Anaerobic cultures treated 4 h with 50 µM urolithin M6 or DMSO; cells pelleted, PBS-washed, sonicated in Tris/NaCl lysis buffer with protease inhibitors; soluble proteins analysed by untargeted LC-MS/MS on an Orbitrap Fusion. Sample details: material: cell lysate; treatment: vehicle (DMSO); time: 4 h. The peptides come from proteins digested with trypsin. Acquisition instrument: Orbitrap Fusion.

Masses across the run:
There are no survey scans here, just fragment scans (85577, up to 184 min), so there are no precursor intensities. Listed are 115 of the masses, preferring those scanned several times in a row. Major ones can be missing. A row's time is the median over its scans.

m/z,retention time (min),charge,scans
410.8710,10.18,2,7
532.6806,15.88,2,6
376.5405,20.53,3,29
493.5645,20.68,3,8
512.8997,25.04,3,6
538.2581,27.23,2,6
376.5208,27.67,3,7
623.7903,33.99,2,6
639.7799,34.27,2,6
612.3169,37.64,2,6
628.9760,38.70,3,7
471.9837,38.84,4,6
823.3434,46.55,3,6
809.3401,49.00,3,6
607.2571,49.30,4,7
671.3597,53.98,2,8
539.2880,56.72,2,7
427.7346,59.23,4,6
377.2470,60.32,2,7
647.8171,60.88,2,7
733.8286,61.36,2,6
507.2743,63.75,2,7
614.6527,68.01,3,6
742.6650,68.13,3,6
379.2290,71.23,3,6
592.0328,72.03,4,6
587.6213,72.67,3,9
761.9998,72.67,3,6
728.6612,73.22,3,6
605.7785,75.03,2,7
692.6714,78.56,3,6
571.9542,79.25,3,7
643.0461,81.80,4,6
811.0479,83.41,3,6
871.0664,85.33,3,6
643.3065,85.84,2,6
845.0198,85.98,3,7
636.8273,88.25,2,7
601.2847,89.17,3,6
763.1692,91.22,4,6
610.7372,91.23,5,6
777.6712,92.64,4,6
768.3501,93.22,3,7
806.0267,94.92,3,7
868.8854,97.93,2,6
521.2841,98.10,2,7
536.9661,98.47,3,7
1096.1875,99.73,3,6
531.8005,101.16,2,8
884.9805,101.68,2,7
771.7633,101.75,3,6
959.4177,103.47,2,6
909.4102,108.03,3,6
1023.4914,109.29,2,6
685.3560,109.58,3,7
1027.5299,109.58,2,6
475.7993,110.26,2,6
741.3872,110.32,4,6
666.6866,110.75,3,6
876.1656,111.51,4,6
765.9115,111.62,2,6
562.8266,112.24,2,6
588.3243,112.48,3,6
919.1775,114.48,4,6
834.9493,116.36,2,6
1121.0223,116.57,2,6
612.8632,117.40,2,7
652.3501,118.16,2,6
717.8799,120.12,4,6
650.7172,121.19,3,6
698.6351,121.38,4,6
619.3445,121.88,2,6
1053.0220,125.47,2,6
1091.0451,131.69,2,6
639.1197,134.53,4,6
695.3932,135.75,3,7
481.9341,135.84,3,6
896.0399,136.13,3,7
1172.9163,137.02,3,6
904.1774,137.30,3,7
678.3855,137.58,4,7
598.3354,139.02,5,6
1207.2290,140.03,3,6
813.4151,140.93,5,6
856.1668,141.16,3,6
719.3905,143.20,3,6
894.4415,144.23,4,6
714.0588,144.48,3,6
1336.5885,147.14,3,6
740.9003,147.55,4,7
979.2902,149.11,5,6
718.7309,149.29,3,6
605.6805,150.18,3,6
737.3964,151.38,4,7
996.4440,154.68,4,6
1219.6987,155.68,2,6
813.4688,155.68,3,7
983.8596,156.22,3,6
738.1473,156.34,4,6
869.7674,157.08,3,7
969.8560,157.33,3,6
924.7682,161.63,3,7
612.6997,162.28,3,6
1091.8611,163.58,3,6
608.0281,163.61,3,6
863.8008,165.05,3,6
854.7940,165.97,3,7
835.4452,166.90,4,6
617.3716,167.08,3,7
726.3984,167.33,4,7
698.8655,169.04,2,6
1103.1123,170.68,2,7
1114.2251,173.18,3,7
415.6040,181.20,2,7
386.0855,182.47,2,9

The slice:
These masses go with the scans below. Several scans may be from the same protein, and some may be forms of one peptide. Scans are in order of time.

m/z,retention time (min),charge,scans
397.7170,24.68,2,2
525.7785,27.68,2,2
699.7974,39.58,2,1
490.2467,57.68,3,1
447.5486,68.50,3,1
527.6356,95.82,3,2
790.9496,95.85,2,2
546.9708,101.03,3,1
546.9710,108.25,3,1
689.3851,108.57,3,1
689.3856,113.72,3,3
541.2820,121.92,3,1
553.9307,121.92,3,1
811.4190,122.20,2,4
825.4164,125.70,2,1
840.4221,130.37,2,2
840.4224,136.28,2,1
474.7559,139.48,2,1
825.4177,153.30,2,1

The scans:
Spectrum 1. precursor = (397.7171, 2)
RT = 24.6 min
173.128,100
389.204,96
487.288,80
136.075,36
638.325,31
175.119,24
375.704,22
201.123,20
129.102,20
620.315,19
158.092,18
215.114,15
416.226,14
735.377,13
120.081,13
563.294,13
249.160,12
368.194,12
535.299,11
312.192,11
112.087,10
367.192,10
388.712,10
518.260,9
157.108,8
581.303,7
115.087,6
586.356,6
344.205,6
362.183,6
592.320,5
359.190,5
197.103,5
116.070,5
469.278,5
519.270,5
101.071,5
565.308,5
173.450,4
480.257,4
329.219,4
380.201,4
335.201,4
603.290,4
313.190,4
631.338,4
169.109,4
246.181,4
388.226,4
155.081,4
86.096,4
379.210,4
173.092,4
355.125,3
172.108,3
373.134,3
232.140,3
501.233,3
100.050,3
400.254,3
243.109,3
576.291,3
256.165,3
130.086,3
Annotated peaks: y1 +R at 175.12 | y2 +G at 232.14 | y3 +F at 379.21 | y4 +T at 480.26 | y5 +T at 581.30 | y6 +G at 638.33 | b4 at 416.23 | b5 +F at 563.29 | b6 +G at 620.32 | y1-18 at 157.11 | y1-17 at 158.09 | y2-17 at 215.11 | y3-17 at 362.18 | b2-17 at 197.10 | b6-17 at 603.29 | a5 at 535.30 | a6 at 592.32 | p-18^2+ at 388.71 | p-17^2+ at 389.20 | imm(R-17) at 112.09 | imm(F) at 120.08
Peptide candidates:
1) RGTTFGR: confident
Protein: Large ribosomal subunit protein uL23 (rplW, A0ABV1D9H2, Enterocloster hominis)

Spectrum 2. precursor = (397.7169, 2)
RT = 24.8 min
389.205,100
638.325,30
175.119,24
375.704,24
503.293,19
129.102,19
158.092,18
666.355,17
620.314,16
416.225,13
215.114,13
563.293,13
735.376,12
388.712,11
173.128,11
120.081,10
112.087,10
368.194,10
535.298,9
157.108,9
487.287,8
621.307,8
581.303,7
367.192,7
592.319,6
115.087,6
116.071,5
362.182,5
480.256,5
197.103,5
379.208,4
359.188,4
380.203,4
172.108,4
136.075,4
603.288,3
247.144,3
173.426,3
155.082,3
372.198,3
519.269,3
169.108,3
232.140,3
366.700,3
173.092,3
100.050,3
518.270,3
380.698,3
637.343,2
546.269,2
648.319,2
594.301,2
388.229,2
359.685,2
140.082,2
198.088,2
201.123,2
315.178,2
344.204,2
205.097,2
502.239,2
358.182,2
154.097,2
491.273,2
Same precursor as scan 1 and at about the same time. The peaks in common include that scan's b5, b6, y1, y2, y3, y4, y5 and y6.
Annotated peaks: y1 +R at 175.12 | y2 +G at 232.14 | y3 +F at 379.21 | y4 +T at 480.26 | y5 +T at 581.30 | y6 +G at 638.33 | b3 +RGT at 315.18 | b4 +T at 416.23 | b5 +F at 563.29 | b6 +G at 620.31 | y1-18 at 157.11 | y1-17 at 158.09 | y2-17 at 215.11 | y3-17 at 362.18 | b2-17 at 197.10 | b5-17 at 546.27 | b6-17 at 603.29 | a4 at 388.23 | a5 at 535.30 | a6 at 592.32 | p-18^2+ at 388.71 | p-17^2+ at 389.21 | int. FG at 205.10 | imm(R-17) at 112.09 | imm(F) at 120.08
Peptide candidates:
1) RGTTFGR: confident
Protein: Large ribosomal subunit protein uL23 (rplW, A0ABV1D9H2, Enterocloster hominis)

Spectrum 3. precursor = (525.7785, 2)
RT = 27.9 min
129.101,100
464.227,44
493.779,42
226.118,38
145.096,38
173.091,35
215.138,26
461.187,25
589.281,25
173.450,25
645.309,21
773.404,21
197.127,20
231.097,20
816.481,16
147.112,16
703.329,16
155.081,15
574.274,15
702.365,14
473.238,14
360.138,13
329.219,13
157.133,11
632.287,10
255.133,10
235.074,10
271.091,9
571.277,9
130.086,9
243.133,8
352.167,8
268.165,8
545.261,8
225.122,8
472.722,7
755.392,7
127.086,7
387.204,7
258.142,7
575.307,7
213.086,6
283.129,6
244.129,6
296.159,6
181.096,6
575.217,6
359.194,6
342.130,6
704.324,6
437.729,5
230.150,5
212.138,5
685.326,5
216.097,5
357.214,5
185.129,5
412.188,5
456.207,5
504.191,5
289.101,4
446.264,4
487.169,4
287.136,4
Annotated peaks: y1 +K at 147.11 | y4 +AVE at 446.26 | y5 +E at 575.31 | y7 +IK at 816.48 | b2 +SM(ox) at 235.07 | y1-18 at 129.10 | y1-17 at 130.09 | y2-18 at 258.14 | y3-18 at 357.21 | p-64^2+ at 493.78
Peptide candidates:
1) SM(ox)IKEAVEK: leaning
Protein: Large ribosomal subunit protein uL23 (rplW, A0ABV1D9H2, Enterocloster hominis), if the peptide is right

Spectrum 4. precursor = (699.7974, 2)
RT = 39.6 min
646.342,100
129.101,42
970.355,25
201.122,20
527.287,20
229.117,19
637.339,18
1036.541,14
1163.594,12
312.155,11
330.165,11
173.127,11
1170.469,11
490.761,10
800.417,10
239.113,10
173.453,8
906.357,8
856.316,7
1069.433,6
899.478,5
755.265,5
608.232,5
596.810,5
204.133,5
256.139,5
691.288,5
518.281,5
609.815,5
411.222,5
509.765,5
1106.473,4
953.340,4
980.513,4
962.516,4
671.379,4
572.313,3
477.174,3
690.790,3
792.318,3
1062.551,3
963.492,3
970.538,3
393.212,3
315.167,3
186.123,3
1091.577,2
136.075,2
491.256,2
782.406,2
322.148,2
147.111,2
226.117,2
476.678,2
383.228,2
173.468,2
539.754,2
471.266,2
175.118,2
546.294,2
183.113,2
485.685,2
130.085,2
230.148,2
Annotated peaks: y1 +K at 147.11 | y2 +G at 204.13 | y5 +NC[+58.0055]E at 608.23 | y6 +M[+15.9949] at 755.27 | y7 +T at 856.32 | y8 +N at 970.36 | y8^2+ at 485.69 | y9 +V at 1069.43 | y10 +T at 1170.47 | b2 +VE at 229.12 | b3 +T at 330.17 | y1-18 at 129.10 | y1-17 at 130.09 | y2-18 at 186.12 | y3-18 at 315.17 | y7-64 at 792.32 | y8-64 at 906.36 | y8-17 at 953.34 | y8-18^2+ at 476.68 | y10-64 at 1106.47 | b3-18 at 312.16 | b4-18 at 411.22 | a2 at 201.12 | p-18^2+ at 690.79 | p-17^2+ at 691.29 | int. NTM[+15.9949]N at 477.17
Peptide candidates:
1) VETVNTM[+15.9949]NC[+58.0055]EGK: fairly confident
Protein: Large ribosomal subunit protein uL23 (rplW, A0ABV1D9H2, Enterocloster hominis)

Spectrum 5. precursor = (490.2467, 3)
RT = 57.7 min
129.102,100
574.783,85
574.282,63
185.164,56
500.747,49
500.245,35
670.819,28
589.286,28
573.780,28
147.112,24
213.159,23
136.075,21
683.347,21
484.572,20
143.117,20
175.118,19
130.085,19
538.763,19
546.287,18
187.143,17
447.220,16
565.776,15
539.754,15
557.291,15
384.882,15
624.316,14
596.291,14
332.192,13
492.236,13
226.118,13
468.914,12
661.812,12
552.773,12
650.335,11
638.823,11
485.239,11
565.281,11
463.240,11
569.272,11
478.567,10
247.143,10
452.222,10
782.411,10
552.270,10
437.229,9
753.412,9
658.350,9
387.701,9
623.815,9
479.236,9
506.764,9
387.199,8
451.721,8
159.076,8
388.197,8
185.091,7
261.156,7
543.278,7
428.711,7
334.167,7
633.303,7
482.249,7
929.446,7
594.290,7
Annotated peaks: y1 +K at 147.11 | y2 +N at 261.16 | y3 +A at 332.19 | y4 +D at 447.22 | y5 +V at 546.29 | y6 +H at 683.35 | y7 +V at 782.41 | y8 +M(ox) at 929.45 | y9^2+ +F at 538.76 | y10^2+ +T at 589.29 | y11^2+ +Y at 670.82 | b9^2+ at 569.27 | b11^2+ +AN at 661.81 | y1-18 at 129.10 | y1-17 at 130.09 | y9-64^2+ at 506.76 | p-64^3+ at 468.91 | p-17^3+ at 484.57 | imm(Y) at 136.08
Peptide candidates:
1) KYTFM(ox)VHVDANK: confident
Protein: Large ribosomal subunit protein uL23 (rplW, A0ABV1D9H2, Enterocloster hominis)

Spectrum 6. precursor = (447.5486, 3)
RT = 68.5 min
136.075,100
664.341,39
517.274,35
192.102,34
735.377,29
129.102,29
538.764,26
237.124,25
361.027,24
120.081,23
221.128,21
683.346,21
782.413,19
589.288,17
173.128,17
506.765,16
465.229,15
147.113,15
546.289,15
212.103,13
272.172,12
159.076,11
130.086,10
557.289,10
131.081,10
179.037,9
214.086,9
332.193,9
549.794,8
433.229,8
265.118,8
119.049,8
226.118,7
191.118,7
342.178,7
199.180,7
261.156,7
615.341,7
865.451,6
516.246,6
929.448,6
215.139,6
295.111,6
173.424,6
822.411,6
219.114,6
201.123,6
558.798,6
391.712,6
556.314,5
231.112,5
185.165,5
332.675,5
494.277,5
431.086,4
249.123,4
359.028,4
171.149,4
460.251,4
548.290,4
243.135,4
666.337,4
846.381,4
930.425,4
Compared with scan 5, this peptide measures about 128.09 Da lighter. The peaks in common include that scan's y2, y3, y5, y6, y7, y8, y9^2+ and y10^2+.
Annotated peaks: y1 +K at 147.11 | y2 +N at 261.16 | y2^2+ at 131.08 | y3 +A at 332.19 | y5 +VD at 546.29 | y6 +H at 683.35 | y6^2+ at 342.18 | y7 +V at 782.41 | y7^2+ at 391.71 | y8 +M(ox) at 929.45 | y8^2+ at 465.23 | y9^2+ +F at 538.76 | y10^2+ +T at 589.29 | b2 +YT at 265.12 | y1-18 at 129.10 | y1-17 at 130.09 | y8-64 at 865.45 | y8-64^2+ at 433.23 | y9-64^2+ at 506.77 | y10-64^2+ at 557.29 | a2 at 237.12 | int. TF-28 at 221.13 | int. TF-18 at 231.11 | int. TF at 249.12 | int. FM(ox) at 295.11 | imm(F) at 120.08 | imm(Y) at 136.08
Peptide candidates:
1) YTFM(ox)VHVDANK: confident
Protein: Large ribosomal subunit protein uL23 (rplW, A0ABV1D9H2, Enterocloster hominis)

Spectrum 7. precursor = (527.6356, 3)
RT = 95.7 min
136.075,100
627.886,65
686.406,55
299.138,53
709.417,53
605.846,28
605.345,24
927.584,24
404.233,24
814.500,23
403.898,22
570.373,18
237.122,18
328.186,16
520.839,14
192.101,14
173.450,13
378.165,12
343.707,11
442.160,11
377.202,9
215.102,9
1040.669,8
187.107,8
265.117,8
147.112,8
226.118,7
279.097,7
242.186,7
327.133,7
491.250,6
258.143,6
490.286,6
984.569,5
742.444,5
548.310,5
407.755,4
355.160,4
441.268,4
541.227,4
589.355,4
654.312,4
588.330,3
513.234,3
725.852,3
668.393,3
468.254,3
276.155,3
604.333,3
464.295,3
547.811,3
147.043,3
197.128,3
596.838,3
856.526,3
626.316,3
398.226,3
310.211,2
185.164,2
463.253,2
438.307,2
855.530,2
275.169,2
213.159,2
Annotated peaks: y1 +K at 147.11 | y2 +E at 276.16 | y3 +T at 377.20 | y4 +I at 490.29 | y5 +V at 589.36 | y6 +P at 686.41 | y6^2+ at 343.71 | y7 +K at 814.50 | y7^2+ at 407.76 | y8 +L at 927.58 | y8^2+ at 464.30 | y9 +I at 1040.67 | y9^2+ at 520.84 | y10^2+ +V at 570.37 | y11^2+ +D at 627.89 | y12^2+ +Y at 709.42 | b2 +YY at 327.13 | b3 +D at 442.16 | b4 +V at 541.23 | b5 +I at 654.31 | y2-18 at 258.14 | y6-18 at 668.39 | a2 at 299.14 | a4 at 513.23 | a5 at 626.32 | int. VI-28 at 185.16 | int. DV-28 at 187.11 | int. PV at 197.13 | int. VI at 213.16 | int. DV at 215.10 | int. LK at 242.19 | int. YD at 279.10 | int. PVI at 310.21 | int. DVI at 328.19 | int. YDV at 378.17 | int. LKPV at 438.31 | int. DVIL at 441.27 | int. YDVI at 491.25 | imm(Y) at 136.08
Peptide candidates:
1) YYDVILKPVITEK: confident
Protein: Large ribosomal subunit protein uL23 (rplW, A0ABV1D9H2, Enterocloster hominis)

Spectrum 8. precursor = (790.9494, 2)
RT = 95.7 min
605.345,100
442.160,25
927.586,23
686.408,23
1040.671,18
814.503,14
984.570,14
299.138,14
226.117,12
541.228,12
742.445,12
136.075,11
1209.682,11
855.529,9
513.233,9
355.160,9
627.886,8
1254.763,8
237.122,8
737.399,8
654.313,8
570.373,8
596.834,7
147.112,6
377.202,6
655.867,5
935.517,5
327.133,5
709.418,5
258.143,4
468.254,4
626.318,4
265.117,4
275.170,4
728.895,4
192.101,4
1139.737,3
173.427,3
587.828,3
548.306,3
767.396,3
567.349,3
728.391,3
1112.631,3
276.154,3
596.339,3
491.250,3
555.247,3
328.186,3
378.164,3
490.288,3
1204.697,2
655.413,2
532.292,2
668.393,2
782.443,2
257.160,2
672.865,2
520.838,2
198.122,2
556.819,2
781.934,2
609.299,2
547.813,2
Same neutral mass as scan 7, at another charge and at about the same time. Shared peaks include scan 7's y6, y7, y8, y9, y9^2+, y10^2+, y11^2+ and y12^2+.
Annotated peaks: y1 +K at 147.11 | y2 +E at 276.15 | y3 +T at 377.20 | y4 +I at 490.29 | y6 +PV at 686.41 | y7 +K at 814.50 | y8 +L at 927.59 | y9 +I at 1040.67 | y9^2+ at 520.84 | y10 +V at 1139.74 | y10^2+ at 570.37 | y11 +D at 1254.76 | y11^2+ at 627.89 | y12^2+ +Y at 709.42 | b2 +YY at 327.13 | b3 +D at 442.16 | b4 +V at 541.23 | b5 +I at 654.31 | b6 +L at 767.40 | b10 at 1204.70 | y2-18 at 258.14 | y6-18 at 668.39 | a2 at 299.14 | a4 at 513.23 | a5 at 626.32 | p-17^2+ at 782.44 | int. DVI at 328.19 | int. YDV at 378.16 | int. YDVI at 491.25 | imm(Y) at 136.08
Peptide candidates:
1) YYDVILKPVITEK: confident
Protein: Large ribosomal subunit protein uL23 (rplW, A0ABV1D9H2, Enterocloster hominis)

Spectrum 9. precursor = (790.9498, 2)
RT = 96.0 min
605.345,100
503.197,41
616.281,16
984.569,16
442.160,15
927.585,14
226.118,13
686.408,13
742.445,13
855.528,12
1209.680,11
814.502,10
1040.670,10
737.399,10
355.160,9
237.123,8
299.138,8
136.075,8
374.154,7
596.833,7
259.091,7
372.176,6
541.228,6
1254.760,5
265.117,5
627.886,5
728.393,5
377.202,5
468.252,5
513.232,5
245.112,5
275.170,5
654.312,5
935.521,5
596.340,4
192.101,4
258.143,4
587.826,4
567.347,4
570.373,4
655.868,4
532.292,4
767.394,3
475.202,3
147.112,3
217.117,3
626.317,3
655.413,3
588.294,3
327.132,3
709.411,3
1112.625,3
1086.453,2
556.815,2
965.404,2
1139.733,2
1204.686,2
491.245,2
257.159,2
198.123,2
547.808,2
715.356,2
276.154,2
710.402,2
Same neutral mass as scan 7, at another charge and at about the same time. Shared peaks include scan 7's y3, y6, y7, y8, y9, y10^2+, y11^2+ and y12^2+.
Annotated peaks: y1 +K at 147.11 | y2 +E at 276.15 | y3 +T at 377.20 | y6 +PVI at 686.41 | y7 +K at 814.50 | y8 +L at 927.59 | y9 +I at 1040.67 | y10 +V at 1139.73 | y10^2+ at 570.37 | y11 +D at 1254.76 | y11^2+ at 627.89 | y12^2+ +Y at 709.41 | b2 +YY at 327.13 | b3 +D at 442.16 | b4 +V at 541.23 | b5 +I at 654.31 | b6 +L at 767.39 | b10 at 1204.69 | y2-18 at 258.14 | a2 at 299.14 | a4 at 513.23 | a5 at 626.32 | int. YDVI at 491.25 | imm(Y) at 136.08
Peptide candidates:
1) YYDVILKPVITEK: confident
Protein: Large ribosomal subunit protein uL23 (rplW, A0ABV1D9H2, Enterocloster hominis)

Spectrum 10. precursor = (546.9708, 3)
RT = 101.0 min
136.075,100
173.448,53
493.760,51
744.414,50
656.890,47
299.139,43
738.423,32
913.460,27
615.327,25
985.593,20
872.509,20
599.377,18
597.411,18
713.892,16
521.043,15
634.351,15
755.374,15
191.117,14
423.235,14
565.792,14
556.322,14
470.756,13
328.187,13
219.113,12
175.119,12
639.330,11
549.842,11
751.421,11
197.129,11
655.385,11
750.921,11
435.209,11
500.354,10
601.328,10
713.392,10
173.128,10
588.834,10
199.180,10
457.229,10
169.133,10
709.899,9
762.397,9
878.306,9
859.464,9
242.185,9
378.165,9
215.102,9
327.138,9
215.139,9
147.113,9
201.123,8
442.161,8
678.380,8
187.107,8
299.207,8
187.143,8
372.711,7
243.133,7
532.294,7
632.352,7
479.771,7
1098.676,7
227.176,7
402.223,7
Annotated peaks: none
Peptide candidates: not identified

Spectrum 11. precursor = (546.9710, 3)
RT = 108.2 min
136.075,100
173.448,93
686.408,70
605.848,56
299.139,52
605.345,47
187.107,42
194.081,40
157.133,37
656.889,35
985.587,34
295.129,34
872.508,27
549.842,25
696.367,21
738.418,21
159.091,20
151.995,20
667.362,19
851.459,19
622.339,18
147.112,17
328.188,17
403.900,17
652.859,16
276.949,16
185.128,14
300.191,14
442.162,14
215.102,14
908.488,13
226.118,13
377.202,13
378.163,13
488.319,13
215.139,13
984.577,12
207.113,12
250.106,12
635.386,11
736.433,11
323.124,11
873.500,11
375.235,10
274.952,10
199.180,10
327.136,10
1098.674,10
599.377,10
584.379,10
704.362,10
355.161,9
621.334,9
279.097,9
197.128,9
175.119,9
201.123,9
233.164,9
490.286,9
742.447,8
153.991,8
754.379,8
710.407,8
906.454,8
Against scan 9, the neutral mass is about 58.01 Da heavier. Recurring here: that scan's b2, b3, y1, y3 and y6. Shifted by that mass, divided by the ion's charge: scan 9's y7 to 872.51, y8 to 985.59, y9 to 1098.67, y10^2+ to 599.38, y11^2+ to 656.89.
Annotated peaks: y1 +K at 147.11 | y3 +TE at 377.20 | y4 +I at 490.29 | y6 +PV at 686.41 | y7 +K(cm) at 872.51 | y8 +L at 985.59 | y9 +I at 1098.67 | y9^2+ at 549.84 | y10^2+ +V at 599.38 | y11^2+ +D at 656.89 | y12^2+ +Y at 738.42 | b2 +YY at 327.14 | b3 +D at 442.16 | a2 at 299.14 | int. DVI at 328.19 | int. YDV at 378.16 | imm(Y) at 136.08
Peptide candidates:
1) YYDVILK(cm)PVITEK: leaning
Protein: Large ribosomal subunit protein uL23 (rplW, A0ABV1D9H2, Enterocloster hominis), if the peptide is right

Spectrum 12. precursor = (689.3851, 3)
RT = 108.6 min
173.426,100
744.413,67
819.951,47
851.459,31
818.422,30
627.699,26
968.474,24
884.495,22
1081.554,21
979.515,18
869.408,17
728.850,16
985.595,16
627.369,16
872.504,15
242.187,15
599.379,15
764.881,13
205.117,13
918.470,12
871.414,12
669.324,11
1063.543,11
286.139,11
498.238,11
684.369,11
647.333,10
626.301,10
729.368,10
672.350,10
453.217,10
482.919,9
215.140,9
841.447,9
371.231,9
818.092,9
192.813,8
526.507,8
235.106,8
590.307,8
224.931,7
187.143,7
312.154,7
Annotated peaks: none
Peptide candidates: unassigned

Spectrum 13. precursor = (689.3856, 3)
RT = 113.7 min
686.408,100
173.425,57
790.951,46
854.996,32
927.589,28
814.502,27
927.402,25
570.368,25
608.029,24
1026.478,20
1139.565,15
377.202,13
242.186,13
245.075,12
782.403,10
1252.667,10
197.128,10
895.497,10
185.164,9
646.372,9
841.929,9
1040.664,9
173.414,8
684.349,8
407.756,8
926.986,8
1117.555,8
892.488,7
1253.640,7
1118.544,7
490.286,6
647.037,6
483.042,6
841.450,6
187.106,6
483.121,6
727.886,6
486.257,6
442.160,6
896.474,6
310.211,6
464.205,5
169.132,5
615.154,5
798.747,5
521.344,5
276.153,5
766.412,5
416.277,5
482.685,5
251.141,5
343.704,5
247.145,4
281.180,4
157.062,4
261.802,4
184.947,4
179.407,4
Annotated peaks: none
Peptide candidates: unidentified

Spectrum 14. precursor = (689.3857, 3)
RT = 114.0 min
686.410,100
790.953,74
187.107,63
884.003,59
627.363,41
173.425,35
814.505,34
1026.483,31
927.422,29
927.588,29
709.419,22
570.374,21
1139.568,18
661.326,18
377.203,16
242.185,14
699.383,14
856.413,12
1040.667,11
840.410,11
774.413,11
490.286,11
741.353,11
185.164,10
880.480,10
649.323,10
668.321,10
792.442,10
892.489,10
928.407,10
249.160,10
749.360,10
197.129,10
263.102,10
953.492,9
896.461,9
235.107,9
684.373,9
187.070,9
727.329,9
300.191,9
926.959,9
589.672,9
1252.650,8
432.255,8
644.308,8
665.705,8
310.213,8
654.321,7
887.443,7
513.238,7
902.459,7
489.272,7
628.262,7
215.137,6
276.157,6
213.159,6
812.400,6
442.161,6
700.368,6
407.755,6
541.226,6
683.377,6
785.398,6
Relative to scan 9, the neutral mass is about 485.25 Da heavier. Recurring here: that scan's y2, y3, y6, y7, y8, y9, y10^2+ and y12^2+. Moved by the same mass: scan 9's b3 to 927.42 (b7 here), b4 to 1026.48 (b8 here), b5 to 1139.57 (b9 here), b6 to 1252.65 (b10 here).
Annotated peaks: y2 +EK at 276.16 | y3 +T at 377.20 | y4 +I at 490.29 | y6 +PV at 686.41 | y7 +K at 814.51 | y7^2+ at 407.76 | y8 +L at 927.59 | y9 +I at 1040.67 | y10^2+ +V at 570.37 | y12^2+ +YD at 709.42 | y13^2+ +Y at 790.95 | y14^2+ +K(cm) at 884.00 | y14^3+ at 589.67 | y15^3+ +I at 627.36 | y16^3+ +D at 665.71 | b2 +AD at 187.07 | b5 +IK(cm)Y at 649.32 | b7 +YD at 927.42 | b8 +V at 1026.48 | b9 +I at 1139.57 | b10 +L at 1252.65 | p-18^3+ at 683.38 | int. VI-28 at 185.16 | int. PV at 197.13 | int. VI at 213.16 | int. LK at 242.19 | int. IK(cm) at 300.19 | int. PVI at 310.21 | int. YYD at 442.16 | int. K(cm)YY at 513.24 | int. K(cm)YYD at 628.26
Peptide candidates:
1) ADIK(cm)YYDVILKPVITEK: leaning
Protein: Large ribosomal subunit protein uL23 (rplW, A0ABV1D9H2, Enterocloster hominis), if the peptide is right

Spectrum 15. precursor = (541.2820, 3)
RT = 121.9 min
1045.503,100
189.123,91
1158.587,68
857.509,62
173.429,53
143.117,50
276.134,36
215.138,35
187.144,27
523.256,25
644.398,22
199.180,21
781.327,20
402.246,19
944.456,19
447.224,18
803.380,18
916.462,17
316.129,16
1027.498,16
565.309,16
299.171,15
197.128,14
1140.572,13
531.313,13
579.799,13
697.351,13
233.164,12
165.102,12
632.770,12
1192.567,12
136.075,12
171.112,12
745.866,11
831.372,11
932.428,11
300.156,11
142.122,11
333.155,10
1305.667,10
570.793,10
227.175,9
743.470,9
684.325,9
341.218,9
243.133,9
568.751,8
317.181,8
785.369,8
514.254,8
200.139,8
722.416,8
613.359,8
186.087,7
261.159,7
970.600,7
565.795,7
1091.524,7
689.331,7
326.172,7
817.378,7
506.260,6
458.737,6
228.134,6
Annotated peaks: y2 +GL at 189.12 | y3 +Q at 317.18 | b2 +LT at 215.14 | b7 at 803.38 | b8 +I at 916.46 | b8^2+ at 458.74 | b9 +E at 1045.50 | b9^2+ at 523.26 | b10 +I at 1158.59 | b10^2+ at 579.80 | b11 +F at 1305.67 | b13^2+ +QG at 745.87 | y2-18 at 171.11 | y3-18 at 299.17 | y3-17 at 300.16 | y4-17 at 447.22 | b2-18 at 197.13 | b3-18 at 326.17 | b7-18 at 785.37 | b9-18 at 1027.50 | b9-18^2+ at 514.25 | b10-18 at 1140.57 | b10-18^2+ at 570.79 | a2 at 187.14 | int. QG at 186.09 | int. IF-28 at 233.16 | int. EI at 243.13 | int. IF at 261.16 | int. FQ at 276.13 | int. FQG at 333.16
Peptide candidates:
1) LTEDSKEIEIFQGL: confident
Protein: Large ribosomal subunit protein uL23 (rplW, A0ABV1D9H2, Enterocloster hominis)

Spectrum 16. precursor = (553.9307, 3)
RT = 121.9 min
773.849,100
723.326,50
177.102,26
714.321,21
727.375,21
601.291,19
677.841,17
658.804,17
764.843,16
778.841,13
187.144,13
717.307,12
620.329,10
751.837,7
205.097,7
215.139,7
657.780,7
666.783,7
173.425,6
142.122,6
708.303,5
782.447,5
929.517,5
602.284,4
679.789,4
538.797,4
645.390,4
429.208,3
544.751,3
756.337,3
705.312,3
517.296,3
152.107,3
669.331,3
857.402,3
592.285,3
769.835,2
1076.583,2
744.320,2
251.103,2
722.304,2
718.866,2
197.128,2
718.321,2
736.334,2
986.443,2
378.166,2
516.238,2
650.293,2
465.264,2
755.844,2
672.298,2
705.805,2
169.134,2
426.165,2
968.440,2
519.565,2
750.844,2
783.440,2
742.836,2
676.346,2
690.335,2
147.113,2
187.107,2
Annotated peaks: y6 at 744.32 | y7 +I at 857.40 | y8 +E at 986.44 | y10^2+ +SK at 601.29 | y11^2+ +D at 658.80 | y12^2+ +E at 723.33 | y13^2+ +T at 773.85 | y13^3+ at 516.24 | b2 +LT at 215.14 | b11^2+ at 672.30 | b12^2+ +Q at 736.33 | b13^2+ +G at 764.84 | y8-18 at 968.44 | y10-18^2+ at 592.29 | y11-17^2+ at 650.29 | y12-18^2+ at 714.32 | b2-18 at 197.13 | b13-18^2+ at 755.84 | b13-17^2+ at 756.34 | a2 at 187.14
Peptide candidates:
1) LTEDSKEIEIFQGL, carrying a calcium ion in place of two protons (+37.947 Da) at an undetermined site: fairly confident
Protein: Large ribosomal subunit protein uL23 (rplW, A0ABV1D9H2, Enterocloster hominis)

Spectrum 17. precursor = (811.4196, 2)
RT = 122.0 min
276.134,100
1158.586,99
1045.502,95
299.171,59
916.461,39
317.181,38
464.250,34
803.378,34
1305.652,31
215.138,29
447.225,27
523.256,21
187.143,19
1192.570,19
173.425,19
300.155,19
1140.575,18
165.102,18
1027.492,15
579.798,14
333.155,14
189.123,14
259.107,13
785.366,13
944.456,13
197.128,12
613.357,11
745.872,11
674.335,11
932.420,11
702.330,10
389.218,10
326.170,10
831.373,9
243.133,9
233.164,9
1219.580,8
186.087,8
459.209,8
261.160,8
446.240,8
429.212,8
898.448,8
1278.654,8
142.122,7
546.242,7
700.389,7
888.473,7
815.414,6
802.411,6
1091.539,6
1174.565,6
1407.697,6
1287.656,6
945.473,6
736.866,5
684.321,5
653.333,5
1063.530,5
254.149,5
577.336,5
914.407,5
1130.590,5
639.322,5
The same neutral mass as scan 15, at another charge and at about the same time. Recurring here: scan 15's b9, b9^2+, b10, b10^2+, b11, b13^2+, y2 and y3.
Annotated peaks: y2 +GL at 189.12 | y3 +Q at 317.18 | y4 +F at 464.25 | y5 +I at 577.34 | y11 at 1278.65 | y12 +E at 1407.70 | b2 +LT at 215.14 | b4 +ED at 459.21 | b5 +S at 546.24 | b6 +K at 674.34 | b7 +E at 803.38 | b8 +I at 916.46 | b9 +E at 1045.50 | b9^2+ at 523.26 | b10 +I at 1158.59 | b10^2+ at 579.80 | b11 +F at 1305.65 | b11^2+ at 653.33 | b13^2+ +QG at 745.87 | y3-18 at 299.17 | y3-17 at 300.16 | y4-18 at 446.24 | y4-17 at 447.23 | b2-18 at 197.13 | b3-18 at 326.17 | b7-18 at 785.37 | b8-18 at 898.45 | b9-18 at 1027.49 | b10-18 at 1140.58 | b11-18 at 1287.66 | b13-18^2+ at 736.87 | a2 at 187.14 | a8 at 888.47 | a10 at 1130.59 | p-18^2+ at 802.41 | int. QG at 186.09 | int. IF-28 at 233.16 | int. EI at 243.13 | int. IF at 261.16 | int. FQ at 276.13 | int. FQG at 333.16 | int. IFQ at 389.22
Peptide candidates:
1) LTEDSKEIEIFQGL: confident
Protein: Large ribosomal subunit protein uL23 (rplW, A0ABV1D9H2, Enterocloster hominis)

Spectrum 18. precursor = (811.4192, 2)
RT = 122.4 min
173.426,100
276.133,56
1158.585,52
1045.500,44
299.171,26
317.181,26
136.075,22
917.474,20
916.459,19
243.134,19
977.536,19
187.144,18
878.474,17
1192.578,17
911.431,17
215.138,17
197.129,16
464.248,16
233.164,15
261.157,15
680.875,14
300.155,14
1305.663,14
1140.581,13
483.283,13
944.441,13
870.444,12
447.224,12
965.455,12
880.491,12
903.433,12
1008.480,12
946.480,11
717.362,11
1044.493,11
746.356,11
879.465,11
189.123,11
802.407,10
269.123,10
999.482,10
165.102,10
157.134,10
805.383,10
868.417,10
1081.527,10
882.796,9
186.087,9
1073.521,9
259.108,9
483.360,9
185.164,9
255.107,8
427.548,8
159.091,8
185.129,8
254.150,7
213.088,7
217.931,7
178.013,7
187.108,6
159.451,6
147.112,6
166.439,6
Same neutral mass as scan 15, at another charge and at about the same time. Shared peaks include that scan's b2, b8, b9, b10, b11, y2 and y3.
Annotated peaks: y2 +GL at 189.12 | y3 +Q at 317.18 | y4 +F at 464.25 | b2 +LT at 215.14 | b8 at 916.46 | b9 +E at 1045.50 | b10 +I at 1158.59 | b11 +F at 1305.66 | b12^2+ +Q at 717.36 | y3-18 at 299.17 | y3-17 at 300.16 | y4-17 at 447.22 | y13-17^2+ at 746.36 | b2-18 at 197.13 | b10-18 at 1140.58 | a2 at 187.14 | p-18^2+ at 802.41
Peptide candidates:
1) LTEDSKEIEIFQGL: fairly confident
Protein: Large ribosomal subunit protein uL23 (rplW, A0ABV1D9H2, Enterocloster hominis)

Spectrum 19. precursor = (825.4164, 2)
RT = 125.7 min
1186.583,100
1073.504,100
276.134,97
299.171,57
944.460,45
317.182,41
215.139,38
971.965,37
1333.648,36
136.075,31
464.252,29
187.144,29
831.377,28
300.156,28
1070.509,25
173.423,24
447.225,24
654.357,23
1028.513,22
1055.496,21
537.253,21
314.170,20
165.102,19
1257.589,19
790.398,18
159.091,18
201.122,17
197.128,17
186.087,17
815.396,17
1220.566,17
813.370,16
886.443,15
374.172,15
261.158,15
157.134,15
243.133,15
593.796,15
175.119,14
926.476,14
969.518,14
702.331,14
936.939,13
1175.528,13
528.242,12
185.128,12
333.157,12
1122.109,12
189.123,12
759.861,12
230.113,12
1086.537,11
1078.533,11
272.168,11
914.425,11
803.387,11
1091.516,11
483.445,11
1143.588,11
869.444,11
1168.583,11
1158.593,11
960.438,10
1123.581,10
Compared with scan 17, this peptide measures about 27.99 Da heavier. Shared peaks include that scan's b2, y2, y3 and y4. Shifted by that mass, divided by the ion's charge: scan 17's b6 to 702.33, b7 to 831.38, b8 to 944.46, b9 to 1073.50, b9^2+ to 537.25.
Annotated peaks: y2 +GL at 189.12 | y3 +Q at 317.18 | y4 +F at 464.25 | b2 +LT at 215.14 | b6 at 702.33 | b7 +E at 831.38 | b8 +I at 944.46 | b9 +E at 1073.50 | b9^2+ at 537.25 | b10 +I at 1186.58 | b10^2+ at 593.80 | b11 +F at 1333.65 | b13^2+ +QG at 759.86 | y3-18 at 299.17 | y3-17 at 300.16 | y4-17 at 447.23 | b2-18 at 197.13 | b7-18 at 813.37 | b9-18 at 1055.50 | b9-18^2+ at 528.24 | b10-18 at 1168.58 | a2 at 187.14 | a10 at 1158.59 | int. QG at 186.09 | int. EI at 243.13 | int. IF at 261.16 | int. FQ at 276.13 | int. FQG at 333.16
Peptide candidates:
1) LTEDS(fo)KEIEIFQGL: leaning
Protein: Large ribosomal subunit protein uL23 (rplW, A0ABV1D9H2, Enterocloster hominis), if the peptide is right

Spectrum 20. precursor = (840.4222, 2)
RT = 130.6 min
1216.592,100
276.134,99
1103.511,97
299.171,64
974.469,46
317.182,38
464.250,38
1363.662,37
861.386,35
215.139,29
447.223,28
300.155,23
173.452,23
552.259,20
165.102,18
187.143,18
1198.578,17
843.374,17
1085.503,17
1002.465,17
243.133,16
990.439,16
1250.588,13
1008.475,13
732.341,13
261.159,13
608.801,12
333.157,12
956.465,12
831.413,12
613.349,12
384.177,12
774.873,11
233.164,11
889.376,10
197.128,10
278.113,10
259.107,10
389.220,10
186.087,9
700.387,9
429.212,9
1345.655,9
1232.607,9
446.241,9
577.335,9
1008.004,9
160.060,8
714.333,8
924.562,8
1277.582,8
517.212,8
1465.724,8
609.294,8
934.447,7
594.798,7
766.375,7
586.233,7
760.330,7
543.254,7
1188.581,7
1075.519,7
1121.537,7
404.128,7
Annotated peaks: none
Peptide candidates: unknown

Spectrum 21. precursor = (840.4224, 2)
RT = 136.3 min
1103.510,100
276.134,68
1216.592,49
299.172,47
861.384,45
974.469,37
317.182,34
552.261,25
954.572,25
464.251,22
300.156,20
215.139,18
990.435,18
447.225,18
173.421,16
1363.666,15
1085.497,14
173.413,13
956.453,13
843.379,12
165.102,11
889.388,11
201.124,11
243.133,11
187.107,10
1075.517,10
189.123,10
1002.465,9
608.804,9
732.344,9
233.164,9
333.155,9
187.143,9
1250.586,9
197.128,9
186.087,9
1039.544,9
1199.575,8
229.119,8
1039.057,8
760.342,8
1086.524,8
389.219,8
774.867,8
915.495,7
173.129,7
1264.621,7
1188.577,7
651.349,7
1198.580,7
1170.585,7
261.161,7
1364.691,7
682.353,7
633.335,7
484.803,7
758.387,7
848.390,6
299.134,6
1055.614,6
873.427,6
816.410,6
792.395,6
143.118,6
Against scan 17, the neutral mass is about 58.01 Da heavier. Recurring here: that scan's b2, y2, y3 and y4. Shifted by that mass, divided by the ion's charge: scan 17's b6 to 732.34, b7 to 861.38, b8 to 974.47, b9 to 1103.51, b9^2+ to 552.26.
Annotated peaks: y2 +GL at 189.12 | y3 +Q at 317.18 | y4 +F at 464.25 | b2 +LT at 215.14 | b6 at 732.34 | b7 +E at 861.38 | b8 +I at 974.47 | b9 +E at 1103.51 | b9^2+ at 552.26 | b10 +I at 1216.59 | b10^2+ at 608.80 | b11 +F at 1363.67 | b13^2+ +QG at 774.87 | y3-18 at 299.17 | y3-17 at 300.16 | y4-17 at 447.23 | b2-18 at 197.13 | b7-18 at 843.38 | b8-18 at 956.45 | b9-18 at 1085.50 | b10-18 at 1198.58 | b10-17 at 1199.58 | a2 at 187.14 | a9 at 1075.52 | int. QG at 186.09 | int. IF-28 at 233.16 | int. EI at 243.13 | int. IF at 261.16 | int. FQ at 276.13 | int. FQG at 333.16 | int. IFQ at 389.22
Peptide candidates:
1) LTEDSK(cm)EIEIFQGL: leaning
Protein: Large ribosomal subunit protein uL23 (rplW, A0ABV1D9H2, Enterocloster hominis), if the peptide is right

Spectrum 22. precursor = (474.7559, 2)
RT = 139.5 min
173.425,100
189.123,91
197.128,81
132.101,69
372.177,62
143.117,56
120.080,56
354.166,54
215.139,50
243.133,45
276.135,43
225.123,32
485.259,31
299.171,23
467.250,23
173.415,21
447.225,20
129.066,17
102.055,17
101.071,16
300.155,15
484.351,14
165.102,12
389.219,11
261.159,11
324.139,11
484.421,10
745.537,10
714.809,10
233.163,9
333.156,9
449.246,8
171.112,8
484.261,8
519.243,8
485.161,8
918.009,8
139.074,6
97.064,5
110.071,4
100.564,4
Against scan 18, the neutral mass is about 673.33 Da lighter. The peaks in common include scan 18's y2. Shifted by that mass: that scan's b8 to 243.13 (b2 here), b9 to 372.18 (b3 here), b10 to 485.26 (b4 here).
Annotated peaks: y1 +L at 132.10 | y2 +G at 189.12 | b2 +EI at 243.13 | b3 +E at 372.18 | b4 +I at 485.26 | y2-18 at 171.11 | y3-18 at 299.17 | y3-17 at 300.16 | y4-17 at 447.23 | b2-18 at 225.12 | b3-18 at 354.17 | b4-18 at 467.25 | a1 at 102.06 | a2 at 215.14 | int. IF-28 at 233.16 | int. IF at 261.16 | int. FQ at 276.14 | int. FQG at 333.16 | int. IFQ at 389.22 | imm(Q) at 101.07 | imm(F) at 120.08
Peptide candidates:
1) EIEIFQGL: fairly confident
Protein: Large ribosomal subunit protein uL23 (rplW, A0ABV1D9H2, Enterocloster hominis)

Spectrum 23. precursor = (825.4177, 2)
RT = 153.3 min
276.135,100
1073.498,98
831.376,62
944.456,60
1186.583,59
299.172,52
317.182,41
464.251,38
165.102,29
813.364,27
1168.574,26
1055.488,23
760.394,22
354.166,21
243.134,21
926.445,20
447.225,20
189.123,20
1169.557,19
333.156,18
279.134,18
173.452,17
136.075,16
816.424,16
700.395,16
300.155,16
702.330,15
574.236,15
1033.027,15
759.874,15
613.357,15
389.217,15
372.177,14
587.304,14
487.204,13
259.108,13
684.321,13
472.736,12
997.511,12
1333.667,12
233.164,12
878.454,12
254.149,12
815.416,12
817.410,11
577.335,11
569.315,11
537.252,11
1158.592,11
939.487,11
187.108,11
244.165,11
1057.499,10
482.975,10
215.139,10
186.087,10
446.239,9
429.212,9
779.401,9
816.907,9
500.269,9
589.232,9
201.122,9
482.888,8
Relative to scan 17, this peptide measures about 28.00 Da heavier. The peaks in common include scan 17's y2, y3, y4 and y5. Shifted by that mass: that scan's b2 to 243.13, b4 to 487.20, b5 to 574.24, b6 to 702.33, b7 to 831.38.
Annotated peaks: y2 +GL at 189.12 | y3 +Q at 317.18 | y4 +F at 464.25 | y5 +I at 577.34 | b2 +(fo)-LT at 243.13 | b3 +E at 372.18 | b4 +D at 487.20 | b5 +S at 574.24 | b6 +K at 702.33 | b7 +E at 831.38 | b8 +I at 944.46 | b8^2+ at 472.74 | b9 +E at 1073.50 | b9^2+ at 537.25 | b10 +I at 1186.58 | b13^2+ +FQG at 759.87 | y3-18 at 299.17 | y3-17 at 300.16 | y4-18 at 446.24 | y4-17 at 447.23 | b3-18 at 354.17 | b6-18 at 684.32 | b7-18 at 813.36 | b8-18 at 926.45 | b9-18 at 1055.49 | b10-18 at 1168.57 | b10-17 at 1169.56 | a2 at 215.14 | a10 at 1158.59 | p-17^2+ at 816.91 | int. QG at 186.09 | int. FQ at 276.14 | int. FQG at 333.16 | int. IFQ at 389.22 | int. KEIE at 500.27 | p-17^2+ 13C at 817.41
Peptide candidates:
1) (fo)-LTEDSKEIEIFQGL: fairly confident
Protein: Large ribosomal subunit protein uL23 (rplW, A0ABV1D9H2, Enterocloster hominis)

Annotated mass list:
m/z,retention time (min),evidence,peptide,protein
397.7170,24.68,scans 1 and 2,RGTTFGR,rplW
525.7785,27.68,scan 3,SM(ox)IKEAVEK (uncertain),"rplW, if the peptide is right"
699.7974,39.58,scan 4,VETVNTM[+15.9949]NC[+58.0055]EGK,rplW
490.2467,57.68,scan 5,KYTFM(ox)VHVDANK,rplW
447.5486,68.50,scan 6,YTFM(ox)VHVDANK,rplW
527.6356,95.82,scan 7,YYDVILKPVITEK,rplW
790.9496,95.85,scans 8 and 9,YYDVILKPVITEK,rplW
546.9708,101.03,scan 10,unknown,-
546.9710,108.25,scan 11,YYDVILK(cm)PVITEK (uncertain),"rplW, if the peptide is right"
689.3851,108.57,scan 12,unknown,-
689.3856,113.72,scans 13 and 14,ADIK(cm)YYDVILKPVITEK (uncertain),"rplW, if the peptide is right"
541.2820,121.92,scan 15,LTEDSKEIEIFQGL,rplW
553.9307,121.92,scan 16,"LTEDSKEIEIFQGL plus a calcium ion in place of two protons (+37.947 Da), site not determined",rplW
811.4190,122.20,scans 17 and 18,LTEDSKEIEIFQGL,rplW
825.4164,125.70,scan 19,LTEDS(fo)KEIEIFQGL (uncertain),"rplW, if the peptide is right"
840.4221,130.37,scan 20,unknown,-
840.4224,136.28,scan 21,LTEDSK(cm)EIEIFQGL (uncertain),"rplW, if the peptide is right"
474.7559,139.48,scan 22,EIEIFQGL,rplW
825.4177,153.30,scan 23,(fo)-LTEDSKEIEIFQGL,rplW

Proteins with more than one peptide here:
- Scans 1, 2, 4, 5, 6, 7, 8, 9, 15, 16, 17, 18, 22 and 23: 7 peptides of Large ribosomal subunit protein uL23 (rplW, A0ABV1D9H2, Enterocloster hominis). These scans cover residues 6-18, 27-38, 54-65, 69-75 and 86-99 of its 99 residues. Scans 3, 11, 14, 19 and 21 may belong here too.